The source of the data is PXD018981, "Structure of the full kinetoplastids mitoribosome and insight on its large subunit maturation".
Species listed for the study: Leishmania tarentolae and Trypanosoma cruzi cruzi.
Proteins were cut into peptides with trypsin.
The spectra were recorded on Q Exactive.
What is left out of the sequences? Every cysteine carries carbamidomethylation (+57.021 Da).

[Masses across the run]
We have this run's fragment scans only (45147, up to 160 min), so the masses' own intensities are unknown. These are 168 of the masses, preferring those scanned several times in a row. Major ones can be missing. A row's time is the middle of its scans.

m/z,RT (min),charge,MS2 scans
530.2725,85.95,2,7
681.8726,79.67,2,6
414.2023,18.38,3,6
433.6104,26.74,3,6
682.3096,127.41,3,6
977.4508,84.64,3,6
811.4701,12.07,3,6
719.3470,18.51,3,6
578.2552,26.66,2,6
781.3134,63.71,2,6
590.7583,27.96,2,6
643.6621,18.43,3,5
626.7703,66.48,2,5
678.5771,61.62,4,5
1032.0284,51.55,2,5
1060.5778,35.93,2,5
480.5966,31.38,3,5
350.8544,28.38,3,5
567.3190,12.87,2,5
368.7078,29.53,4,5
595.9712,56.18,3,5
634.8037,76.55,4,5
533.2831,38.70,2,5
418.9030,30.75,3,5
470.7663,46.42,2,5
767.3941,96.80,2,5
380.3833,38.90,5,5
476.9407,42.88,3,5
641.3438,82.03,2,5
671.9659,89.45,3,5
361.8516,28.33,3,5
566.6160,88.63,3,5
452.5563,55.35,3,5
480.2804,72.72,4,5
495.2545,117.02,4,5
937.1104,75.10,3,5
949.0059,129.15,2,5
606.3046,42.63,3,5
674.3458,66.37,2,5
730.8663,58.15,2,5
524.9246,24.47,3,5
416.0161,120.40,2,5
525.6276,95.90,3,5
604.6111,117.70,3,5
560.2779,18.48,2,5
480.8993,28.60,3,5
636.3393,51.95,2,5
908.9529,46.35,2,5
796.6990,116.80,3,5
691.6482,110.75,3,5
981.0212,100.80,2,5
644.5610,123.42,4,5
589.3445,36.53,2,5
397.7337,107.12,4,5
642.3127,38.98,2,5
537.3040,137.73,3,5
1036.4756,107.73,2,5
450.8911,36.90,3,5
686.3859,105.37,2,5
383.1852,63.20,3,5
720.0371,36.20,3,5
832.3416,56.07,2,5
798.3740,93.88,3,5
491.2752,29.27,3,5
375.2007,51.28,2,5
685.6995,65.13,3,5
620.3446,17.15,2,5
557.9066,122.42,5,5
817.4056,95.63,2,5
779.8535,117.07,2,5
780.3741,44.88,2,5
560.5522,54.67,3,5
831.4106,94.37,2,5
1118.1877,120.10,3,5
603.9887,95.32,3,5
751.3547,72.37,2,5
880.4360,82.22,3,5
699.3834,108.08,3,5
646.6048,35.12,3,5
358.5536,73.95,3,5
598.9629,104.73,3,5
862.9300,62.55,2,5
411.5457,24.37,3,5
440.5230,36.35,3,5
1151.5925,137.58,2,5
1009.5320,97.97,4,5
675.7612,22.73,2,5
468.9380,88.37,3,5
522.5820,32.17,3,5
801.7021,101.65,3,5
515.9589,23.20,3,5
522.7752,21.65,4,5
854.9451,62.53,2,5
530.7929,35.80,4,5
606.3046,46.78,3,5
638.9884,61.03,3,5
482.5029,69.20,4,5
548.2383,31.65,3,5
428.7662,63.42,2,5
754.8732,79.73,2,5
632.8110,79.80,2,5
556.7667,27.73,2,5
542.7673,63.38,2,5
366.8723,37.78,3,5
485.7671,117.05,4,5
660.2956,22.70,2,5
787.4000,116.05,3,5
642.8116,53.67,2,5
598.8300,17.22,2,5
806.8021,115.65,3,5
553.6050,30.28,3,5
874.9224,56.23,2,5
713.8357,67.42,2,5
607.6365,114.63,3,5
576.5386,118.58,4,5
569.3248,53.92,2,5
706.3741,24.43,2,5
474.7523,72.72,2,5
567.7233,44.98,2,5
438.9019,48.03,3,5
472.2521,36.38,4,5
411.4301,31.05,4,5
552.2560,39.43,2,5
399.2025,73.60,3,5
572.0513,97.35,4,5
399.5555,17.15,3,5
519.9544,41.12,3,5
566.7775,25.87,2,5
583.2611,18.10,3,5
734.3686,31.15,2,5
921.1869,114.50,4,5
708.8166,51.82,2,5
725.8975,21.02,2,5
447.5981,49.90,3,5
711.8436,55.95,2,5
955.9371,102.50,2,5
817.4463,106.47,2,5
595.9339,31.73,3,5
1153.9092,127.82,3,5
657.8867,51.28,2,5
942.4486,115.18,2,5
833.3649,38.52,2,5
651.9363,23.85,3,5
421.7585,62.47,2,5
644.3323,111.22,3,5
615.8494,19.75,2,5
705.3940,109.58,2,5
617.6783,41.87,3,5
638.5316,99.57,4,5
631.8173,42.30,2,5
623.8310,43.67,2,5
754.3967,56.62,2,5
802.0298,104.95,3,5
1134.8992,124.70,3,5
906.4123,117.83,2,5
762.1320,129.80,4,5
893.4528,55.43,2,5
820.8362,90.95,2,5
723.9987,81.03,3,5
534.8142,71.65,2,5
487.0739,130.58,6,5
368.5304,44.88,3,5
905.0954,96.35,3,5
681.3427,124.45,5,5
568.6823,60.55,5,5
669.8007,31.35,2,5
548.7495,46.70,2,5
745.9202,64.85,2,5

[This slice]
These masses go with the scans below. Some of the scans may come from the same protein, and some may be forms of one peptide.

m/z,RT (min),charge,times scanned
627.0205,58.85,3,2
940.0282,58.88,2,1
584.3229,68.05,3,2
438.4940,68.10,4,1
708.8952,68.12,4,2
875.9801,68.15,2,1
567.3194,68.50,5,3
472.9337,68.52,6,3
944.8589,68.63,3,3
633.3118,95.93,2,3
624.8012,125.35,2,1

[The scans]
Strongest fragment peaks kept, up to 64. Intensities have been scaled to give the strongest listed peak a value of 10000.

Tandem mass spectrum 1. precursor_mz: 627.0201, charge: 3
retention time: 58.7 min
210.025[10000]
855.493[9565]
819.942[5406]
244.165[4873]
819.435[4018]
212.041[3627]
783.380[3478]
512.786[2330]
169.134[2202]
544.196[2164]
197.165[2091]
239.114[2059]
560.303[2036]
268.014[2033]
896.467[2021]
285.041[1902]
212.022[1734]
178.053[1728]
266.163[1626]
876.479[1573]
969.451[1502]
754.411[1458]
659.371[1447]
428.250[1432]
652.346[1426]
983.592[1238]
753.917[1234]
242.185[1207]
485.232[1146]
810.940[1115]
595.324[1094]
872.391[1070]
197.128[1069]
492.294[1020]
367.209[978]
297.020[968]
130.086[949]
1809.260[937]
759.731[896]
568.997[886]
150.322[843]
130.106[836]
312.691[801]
Ions assigned: 855.493: y8, 819.942: y15(2+) iso1, 244.165: y2, 819.435: y15(2+), 512.786: b9(2+), 560.303: y5, 896.467: b8, 659.371: y6, 428.250: y8(2+), 983.592: y9, 753.917: y14(2+), 242.185: b2, 492.294: y9(2+), 367.209: int THK, 130.086: y1-17
Assignment: KIMGLDTHKPVVSQTPK (0.90)

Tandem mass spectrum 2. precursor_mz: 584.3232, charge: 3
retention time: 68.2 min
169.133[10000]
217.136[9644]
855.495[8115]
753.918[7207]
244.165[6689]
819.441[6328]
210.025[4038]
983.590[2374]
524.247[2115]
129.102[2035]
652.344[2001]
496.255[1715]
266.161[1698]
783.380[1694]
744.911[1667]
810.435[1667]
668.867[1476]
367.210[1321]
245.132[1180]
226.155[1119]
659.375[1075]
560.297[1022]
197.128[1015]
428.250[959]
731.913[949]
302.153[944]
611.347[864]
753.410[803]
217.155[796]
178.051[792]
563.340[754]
Compared with scan 1, this peptide measures about 128.09 Da lighter. The peaks in common include that scan's y2, y5, y6, y8, y8(2+), y9, y14(2+) and y15(2+).
Ions assigned: 169.133: int PV-28, 217.136: a2, 855.495: y8, 753.918: y14(2+), 244.165: y2, 819.441: y15(2+), 983.590: y9, 129.102: y1-18, 266.161: int HK, 744.911: y14-18(2+), 810.435: y15-18(2+), 668.867: y12(2+), 367.210: int THK, 245.132: b2, 226.155: y2-18, 659.375: y6, 560.297: y5, 197.128: int PV, 428.250: y8(2+), 302.153: b3, 611.347: y11(2+)
Assignment: IMGLDTHKPVVSQTPK (0.99)

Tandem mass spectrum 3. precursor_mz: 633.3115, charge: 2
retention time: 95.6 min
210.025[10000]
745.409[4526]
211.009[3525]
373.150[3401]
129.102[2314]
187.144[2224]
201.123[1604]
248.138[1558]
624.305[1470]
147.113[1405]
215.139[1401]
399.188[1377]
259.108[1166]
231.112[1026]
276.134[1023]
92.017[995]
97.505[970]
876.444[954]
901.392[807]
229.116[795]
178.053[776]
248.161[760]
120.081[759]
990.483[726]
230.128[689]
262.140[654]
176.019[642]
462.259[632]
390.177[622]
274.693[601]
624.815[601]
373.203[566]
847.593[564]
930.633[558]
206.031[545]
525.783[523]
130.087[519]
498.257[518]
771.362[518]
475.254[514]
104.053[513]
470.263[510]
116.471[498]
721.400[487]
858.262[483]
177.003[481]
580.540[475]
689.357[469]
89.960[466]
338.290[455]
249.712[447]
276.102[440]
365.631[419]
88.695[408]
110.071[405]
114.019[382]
Ions assigned: 745.409: y7, 373.150: b3-17, 129.102: y1-18, 248.138: a2, 624.305: prec-18(2+), 147.113: y1, 399.188: int PSVD, 259.108: b2-17, 276.134: b2, 876.444: y8, 901.392: b8-18, 248.161: y2, 120.081: imm F, 990.483: y9, 462.259: y4, 390.177: b3, 373.203: y7(2+), 130.087: y1-17, 498.257: int PSVDV, 104.053: imm M
Assignment: QFNMPSVDVTK (0.99)

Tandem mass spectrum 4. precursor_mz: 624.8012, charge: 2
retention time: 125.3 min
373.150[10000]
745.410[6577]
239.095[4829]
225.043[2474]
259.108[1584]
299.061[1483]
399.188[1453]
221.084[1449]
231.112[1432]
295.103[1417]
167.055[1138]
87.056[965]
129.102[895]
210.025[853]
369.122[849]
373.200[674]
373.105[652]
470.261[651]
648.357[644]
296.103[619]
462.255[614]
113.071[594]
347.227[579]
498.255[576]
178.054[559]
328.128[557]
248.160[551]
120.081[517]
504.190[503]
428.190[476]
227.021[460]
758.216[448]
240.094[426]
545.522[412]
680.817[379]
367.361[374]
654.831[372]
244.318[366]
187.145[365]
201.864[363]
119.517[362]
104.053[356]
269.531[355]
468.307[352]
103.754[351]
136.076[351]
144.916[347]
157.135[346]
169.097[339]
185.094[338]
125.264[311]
Compared with scan 3, the neutral mass is about 17.02 Da lighter. The peaks in common include that scan's y2, y4 and y7. Moved by the same mass: that scan's b2 to 259.108, b3 to 373.150.
Ions assigned: 373.150: b3, 745.410: y7, 259.108: b2, 399.188: int PSVD, 231.112: a2, 87.056: imm N, 129.102: y1-18, 648.357: y6, 462.255: y4, 347.227: y3, 498.255: int PSVDV, 248.160: y2, 120.081: imm F, 504.190: b4, 104.053: imm M, 185.094: int PS
Assignment: [-17.0265]-QFNMPSVDVTK (0.99)

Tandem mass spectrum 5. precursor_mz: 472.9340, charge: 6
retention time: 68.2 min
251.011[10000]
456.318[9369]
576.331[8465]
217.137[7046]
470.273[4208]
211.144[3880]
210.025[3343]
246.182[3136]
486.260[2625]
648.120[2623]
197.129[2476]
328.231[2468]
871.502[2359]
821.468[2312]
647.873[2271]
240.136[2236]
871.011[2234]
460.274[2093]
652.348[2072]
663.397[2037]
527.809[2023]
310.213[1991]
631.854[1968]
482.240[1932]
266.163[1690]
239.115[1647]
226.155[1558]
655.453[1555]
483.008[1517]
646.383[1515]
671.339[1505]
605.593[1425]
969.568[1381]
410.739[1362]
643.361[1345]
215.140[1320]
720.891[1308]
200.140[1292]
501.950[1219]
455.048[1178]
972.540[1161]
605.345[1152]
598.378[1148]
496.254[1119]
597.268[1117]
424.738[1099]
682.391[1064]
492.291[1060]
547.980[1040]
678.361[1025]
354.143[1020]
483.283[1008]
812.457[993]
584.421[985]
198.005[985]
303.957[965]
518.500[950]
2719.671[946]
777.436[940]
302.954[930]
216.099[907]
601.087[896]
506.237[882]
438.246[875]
Ions assigned: 456.318: y4, 217.137: a2, 246.182: y2, 328.231: y6(2+), 821.468: y15(2+), 871.011: y16(2+), 663.397: y12(2+), 310.213: int PLV, 482.240: int DTHK, 655.453: y6, 646.383: y18(3+), 671.339: int PKKDSD, 972.540: y9, 547.980: y15(3+), 354.143: int DTH, 812.457: y15-18(2+), 584.421: y5
Assignment: IMGLDTHKPVVSQTPKKDSDAKPLVK (0.90)

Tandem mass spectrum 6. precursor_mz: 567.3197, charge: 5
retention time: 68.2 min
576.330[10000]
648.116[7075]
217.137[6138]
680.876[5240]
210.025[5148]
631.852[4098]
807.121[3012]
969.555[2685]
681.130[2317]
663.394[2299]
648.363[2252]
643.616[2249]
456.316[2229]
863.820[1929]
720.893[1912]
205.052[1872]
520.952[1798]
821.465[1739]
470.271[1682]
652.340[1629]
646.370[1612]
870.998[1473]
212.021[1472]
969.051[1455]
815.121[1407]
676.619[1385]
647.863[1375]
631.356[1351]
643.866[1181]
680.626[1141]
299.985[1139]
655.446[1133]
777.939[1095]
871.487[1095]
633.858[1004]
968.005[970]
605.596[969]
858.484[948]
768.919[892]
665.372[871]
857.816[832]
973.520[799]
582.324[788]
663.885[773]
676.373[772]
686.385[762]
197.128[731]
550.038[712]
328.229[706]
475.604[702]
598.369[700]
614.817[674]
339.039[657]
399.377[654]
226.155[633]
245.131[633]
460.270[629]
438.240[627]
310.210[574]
Same neutral mass as scan 5, at another charge and at about the same time. Recurring here: scan 5's y4, y6, y6(2+), y12(2+), y15(2+), y16(2+) and y18(3+).
Ions assigned: 217.137: a2, 969.555: y18(2+) iso1, 663.394: y12(2+), 456.316: y4, 821.465: y15(2+), 646.370: y18(3+), 870.998: y16(2+), 969.051: y18(2+), 655.446: y6, 777.939: y14(2+), 328.229: y6(2+), 245.131: b2
Assignment: IMGLDTHKPVVSQTPKKDSDAKPLVK (0.90)

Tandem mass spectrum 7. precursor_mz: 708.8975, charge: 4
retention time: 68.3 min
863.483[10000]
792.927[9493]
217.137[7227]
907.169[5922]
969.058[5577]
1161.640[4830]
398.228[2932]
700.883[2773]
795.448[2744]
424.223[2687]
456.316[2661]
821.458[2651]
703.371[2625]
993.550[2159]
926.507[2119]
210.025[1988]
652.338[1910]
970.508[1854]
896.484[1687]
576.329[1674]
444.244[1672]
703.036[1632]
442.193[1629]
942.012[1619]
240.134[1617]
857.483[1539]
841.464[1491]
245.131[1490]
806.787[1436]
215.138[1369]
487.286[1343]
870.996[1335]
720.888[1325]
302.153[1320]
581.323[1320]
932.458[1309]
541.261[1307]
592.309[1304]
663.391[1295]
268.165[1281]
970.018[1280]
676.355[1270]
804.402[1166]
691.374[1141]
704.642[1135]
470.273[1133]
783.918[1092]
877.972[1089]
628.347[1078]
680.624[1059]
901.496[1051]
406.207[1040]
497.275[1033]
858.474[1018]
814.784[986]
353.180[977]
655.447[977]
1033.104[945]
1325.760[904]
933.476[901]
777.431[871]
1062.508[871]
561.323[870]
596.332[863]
Same neutral mass as scan 5, in a different charge state and at about the same time. The peaks in common include scan 5's y4, y6, y12(2+), y15(2+) and y16(2+).
Ions assigned: 863.483: y24(3+), 217.137: a2, 907.169: y25(3+), 969.058: y18(2+), 456.316: y4, 821.458: y15(2+), 245.131: b2, 806.787: y22(3+), 870.996: y16(2+), 302.153: b3, 663.391: y12(2+), 704.642: prec-17(4+), 680.624: y25(4+), 655.447: y6, 1033.104: y19(2+), 1325.760: y12, 596.332: b11(2+)
Assignment: IMGLDTHKPVVSQTPKKDSDAKPLVK (0.90)

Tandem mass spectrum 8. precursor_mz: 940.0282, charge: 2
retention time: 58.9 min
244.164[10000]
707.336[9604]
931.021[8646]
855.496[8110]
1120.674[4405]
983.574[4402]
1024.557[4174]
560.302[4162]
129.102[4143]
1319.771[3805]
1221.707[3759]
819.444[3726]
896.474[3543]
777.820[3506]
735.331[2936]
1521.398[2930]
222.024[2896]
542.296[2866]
Same neutral mass as scan 1, at another charge and at about the same time. The peaks in common include scan 1's b8, y2, y5, y8, y9 and y15(2+).
Ions assigned: 244.164: y2, 931.021: prec-18(2+), 855.496: y8, 983.574: y9, 1024.557: b9, 560.302: y5, 129.102: y1-18, 1319.771: b12, 1221.707: y11, 819.444: y15(2+), 896.474: b8, 542.296: y5-18
Assignment: KIMGLDTHKPVVSQTPK (0.90)

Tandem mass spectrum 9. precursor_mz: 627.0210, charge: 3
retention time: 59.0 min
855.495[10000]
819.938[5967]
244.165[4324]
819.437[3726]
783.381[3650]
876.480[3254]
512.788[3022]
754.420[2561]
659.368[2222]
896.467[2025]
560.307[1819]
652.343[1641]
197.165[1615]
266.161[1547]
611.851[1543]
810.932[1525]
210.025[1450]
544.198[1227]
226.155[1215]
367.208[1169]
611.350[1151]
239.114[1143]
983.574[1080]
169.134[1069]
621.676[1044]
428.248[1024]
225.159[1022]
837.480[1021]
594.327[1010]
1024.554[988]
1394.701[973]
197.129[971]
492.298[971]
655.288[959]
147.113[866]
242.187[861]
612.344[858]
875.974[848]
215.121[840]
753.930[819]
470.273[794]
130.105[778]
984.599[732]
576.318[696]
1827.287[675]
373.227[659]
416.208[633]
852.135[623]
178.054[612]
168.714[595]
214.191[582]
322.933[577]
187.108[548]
Same neutral mass as scan 8, at another charge and at about the same time. Recurring here: scan 8's b8, b9, y2, y5, y8, y9 and y15(2+).
Ions assigned: 855.495: y8, 819.938: y15(2+) iso1, 244.165: y2, 819.437: y15(2+), 512.788: b9(2+), 659.368: y6, 896.467: b8, 560.307: y5, 266.161: int HK, 611.851: y11(2+) iso1, 810.932: y15-17(2+), 226.155: y2-18, 367.208: int THK, 611.350: y11(2+), 239.114: int TH, 983.574: y9, 169.134: int PV-28, 428.248: y8(2+), 225.159: b2-17, 837.480: y8-18, 1024.554: b9, 197.129: int PV, 492.298: y9(2+), 147.113: y1, 242.187: b2, 875.974: y16(2+), 753.930: y14(2+), 373.227: b3, 214.191: a2, 187.108: int VS
Assignment: KIMGLDTHKPVVSQTPK (0.99)

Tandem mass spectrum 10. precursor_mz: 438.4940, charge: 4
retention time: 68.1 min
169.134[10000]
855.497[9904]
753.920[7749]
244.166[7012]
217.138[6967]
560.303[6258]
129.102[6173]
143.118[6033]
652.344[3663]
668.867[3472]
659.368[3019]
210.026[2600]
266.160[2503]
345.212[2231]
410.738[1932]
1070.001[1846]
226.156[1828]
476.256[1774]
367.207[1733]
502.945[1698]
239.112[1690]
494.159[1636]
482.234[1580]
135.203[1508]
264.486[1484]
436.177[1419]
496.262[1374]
The same neutral mass as scan 2, in a different charge state and at about the same time. Recurring here: that scan's y2, y5, y6, y8, y12(2+) and y14(2+).
Ions assigned: 855.497: y8, 753.920: y14(2+), 244.166: y2, 217.138: a2, 560.303: y5, 129.102: y1-18, 668.867: y12(2+), 659.368: y6, 266.160: int HK, 345.212: y3, 226.156: y2-18, 367.207: int THK, 502.945: y14(3+), 239.112: int TH, 482.234: int DTHK
Assignment: IMGLDTHKPVVSQTPK (0.90)

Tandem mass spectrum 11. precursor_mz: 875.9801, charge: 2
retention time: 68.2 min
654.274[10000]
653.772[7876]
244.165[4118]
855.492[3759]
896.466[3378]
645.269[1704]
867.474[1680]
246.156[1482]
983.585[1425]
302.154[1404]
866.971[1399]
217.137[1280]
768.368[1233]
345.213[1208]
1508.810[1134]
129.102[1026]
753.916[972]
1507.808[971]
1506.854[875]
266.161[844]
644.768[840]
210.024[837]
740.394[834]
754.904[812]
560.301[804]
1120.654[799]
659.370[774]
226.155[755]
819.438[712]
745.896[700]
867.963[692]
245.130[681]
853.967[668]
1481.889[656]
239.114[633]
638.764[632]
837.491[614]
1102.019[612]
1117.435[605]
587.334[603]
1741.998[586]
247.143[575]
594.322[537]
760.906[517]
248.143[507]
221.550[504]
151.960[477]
Same neutral mass as scan 10, in a different charge state and at about the same time. Shared peaks include that scan's y2, y3, y5, y6, y8 and y14(2+).
Ions assigned: 244.165: y2, 855.492: y8, 896.466: b8, 867.474: prec-17(2+), 983.585: y9, 302.154: b3, 866.971: prec-18(2+), 217.137: a2, 768.368: b7, 345.213: y3, 1508.810: b14 iso1, 129.102: y1-18, 753.916: y14(2+), 1507.808: b14, 266.161: int HK, 560.301: y5, 1120.654: y10, 659.370: y6, 226.155: y2-18, 819.438: y15(2+), 745.896: b14-17(2+), 245.130: b2, 239.114: int TH, 837.491: y8-18
Assignment: IMGLDTHKPVVSQTPK (0.99)

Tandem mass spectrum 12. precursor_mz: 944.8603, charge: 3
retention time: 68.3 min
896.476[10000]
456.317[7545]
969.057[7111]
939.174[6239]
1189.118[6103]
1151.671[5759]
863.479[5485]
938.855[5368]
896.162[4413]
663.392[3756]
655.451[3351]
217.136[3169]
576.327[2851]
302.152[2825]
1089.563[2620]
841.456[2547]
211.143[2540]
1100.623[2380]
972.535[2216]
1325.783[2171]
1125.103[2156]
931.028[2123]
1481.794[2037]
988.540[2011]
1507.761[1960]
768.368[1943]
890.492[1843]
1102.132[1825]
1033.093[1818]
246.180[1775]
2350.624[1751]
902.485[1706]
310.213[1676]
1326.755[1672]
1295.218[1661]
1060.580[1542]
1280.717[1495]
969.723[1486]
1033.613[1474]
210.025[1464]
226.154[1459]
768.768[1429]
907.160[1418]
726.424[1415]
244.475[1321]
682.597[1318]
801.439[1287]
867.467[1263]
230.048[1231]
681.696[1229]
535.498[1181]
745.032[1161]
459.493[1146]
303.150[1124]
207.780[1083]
Same neutral mass as scan 5, at another charge and at about the same time. Shared peaks include scan 5's y2, y4, y6, y9 and y12(2+).
Ions assigned: 896.476: b8, 456.317: y4, 969.057: y18(2+), 939.174: prec-17(3+), 1189.118: b22(2+), 863.479: y24(3+), 938.855: prec-18(3+), 663.392: y12(2+), 655.451: y6, 217.136: a2, 302.152: b3, 1089.563: b20(2+), 211.143: int PL, 1100.623: y10, 972.535: y9, 1325.783: y12, 1125.103: b21(2+), 931.028: b17(2+), 988.540: b18(2+), 768.368: b7, 1033.093: y19(2+), 246.180: y2, 310.213: int PLV, 226.154: int KP, 907.160: y25(3+)
Assignment: IMGLDTHKPVVSQTPKKDSDAKPLVK (0.90)

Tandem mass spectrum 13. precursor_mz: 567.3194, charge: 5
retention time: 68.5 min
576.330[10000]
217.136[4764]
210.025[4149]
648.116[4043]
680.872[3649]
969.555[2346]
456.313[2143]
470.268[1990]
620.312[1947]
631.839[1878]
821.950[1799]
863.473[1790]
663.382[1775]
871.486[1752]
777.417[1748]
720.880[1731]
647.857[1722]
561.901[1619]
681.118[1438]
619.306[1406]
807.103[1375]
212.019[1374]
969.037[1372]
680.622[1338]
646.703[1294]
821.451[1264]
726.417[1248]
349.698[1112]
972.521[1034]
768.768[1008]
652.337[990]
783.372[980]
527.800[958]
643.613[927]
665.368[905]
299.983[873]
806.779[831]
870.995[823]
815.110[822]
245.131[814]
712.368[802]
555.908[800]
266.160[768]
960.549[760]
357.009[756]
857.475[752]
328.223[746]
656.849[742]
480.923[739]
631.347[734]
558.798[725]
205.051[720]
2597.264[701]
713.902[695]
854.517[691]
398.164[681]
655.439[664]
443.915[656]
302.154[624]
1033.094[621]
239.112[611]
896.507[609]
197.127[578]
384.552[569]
Same neutral mass as scan 5, in a different charge state and at about the same time. The peaks in common include that scan's y4, y6, y6(2+), y9, y12(2+), y15(2+) and y16(2+).
Ions assigned: 217.136: a2, 456.313: y4, 821.950: y15(2+) iso1, 863.473: y24(3+), 663.382: y12(2+), 969.037: y18(2+), 821.451: y15(2+), 972.521: y9, 806.779: y22(3+), 870.995: y16(2+), 245.131: b2, 960.549: y18-17(2+), 328.223: y6(2+), 713.902: y13(2+), 655.439: y6, 302.154: b3, 1033.094: y19(2+)
Assignment: IMGLDTHKPVVSQTPKKDSDAKPLVK (0.90)

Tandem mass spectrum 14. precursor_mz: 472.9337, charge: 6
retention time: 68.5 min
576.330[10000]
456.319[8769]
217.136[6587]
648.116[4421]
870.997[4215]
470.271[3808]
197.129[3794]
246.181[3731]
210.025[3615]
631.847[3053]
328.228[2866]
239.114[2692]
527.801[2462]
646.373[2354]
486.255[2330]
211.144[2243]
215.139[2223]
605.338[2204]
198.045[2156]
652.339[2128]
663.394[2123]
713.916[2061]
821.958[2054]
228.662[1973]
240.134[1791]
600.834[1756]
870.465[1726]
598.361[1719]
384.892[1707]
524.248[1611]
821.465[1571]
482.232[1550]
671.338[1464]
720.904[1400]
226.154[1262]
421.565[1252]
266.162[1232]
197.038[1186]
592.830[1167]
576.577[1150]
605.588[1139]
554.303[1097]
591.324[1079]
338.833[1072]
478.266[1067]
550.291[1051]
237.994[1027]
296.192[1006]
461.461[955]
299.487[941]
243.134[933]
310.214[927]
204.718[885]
Same neutral mass as scan 12, at another charge and at about the same time. Recurring here: that scan's y2, y4 and y12(2+).
Ions assigned: 456.319: y4, 217.136: a2, 870.997: y16(2+), 246.181: y2, 328.228: y6(2+), 646.373: y18(3+), 663.394: y12(2+), 713.916: y13(2+), 228.662: y4(2+), 821.465: y15(2+), 482.232: int DTHK, 671.338: int PKKDSD, 310.214: int PLV
Assignment: IMGLDTHKPVVSQTPKKDSDAKPLVK (0.90)

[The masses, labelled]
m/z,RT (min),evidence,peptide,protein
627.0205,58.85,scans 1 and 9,KIMGLDTHKPVVSQTPK,Uncharacterized protein (A0A2V2WKL6)
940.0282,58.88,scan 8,KIMGLDTHKPVVSQTPK,Uncharacterized protein (A0A2V2WKL6)
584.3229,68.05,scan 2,IMGLDTHKPVVSQTPK,Uncharacterized protein (A0A2V2WKL6)
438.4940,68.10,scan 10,IMGLDTHKPVVSQTPK,Uncharacterized protein (A0A2V2WKL6)
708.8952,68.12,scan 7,IMGLDTHKPVVSQTPKKDSDAKPLVK,Uncharacterized protein (A0A2V2WKL6)
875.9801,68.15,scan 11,IMGLDTHKPVVSQTPK,Uncharacterized protein (A0A2V2WKL6)
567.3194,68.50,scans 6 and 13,IMGLDTHKPVVSQTPKKDSDAKPLVK,Uncharacterized protein (A0A2V2WKL6)
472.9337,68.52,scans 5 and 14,IMGLDTHKPVVSQTPKKDSDAKPLVK,Uncharacterized protein (A0A2V2WKL6)
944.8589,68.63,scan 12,IMGLDTHKPVVSQTPKKDSDAKPLVK,Uncharacterized protein (A0A2V2WKL6)
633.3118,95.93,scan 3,QFNMPSVDVTK,Uncharacterized protein (A0A2V2WKL6)
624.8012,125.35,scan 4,[-17.0265]-QFNMPSVDVTK,Uncharacterized protein (A0A2V2WKL6)

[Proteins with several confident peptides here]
- Scans 1, 2, 3, 4, 5, 6, 7, 8, 9, 10, 11, 12, 13 and 14: 4 peptides of Uncharacterized protein (C3747_85g174, A0A2V2WKL6, Trypanosoma cruzi). These scans cover residues 141-151 and 164-190 of its 196 residues.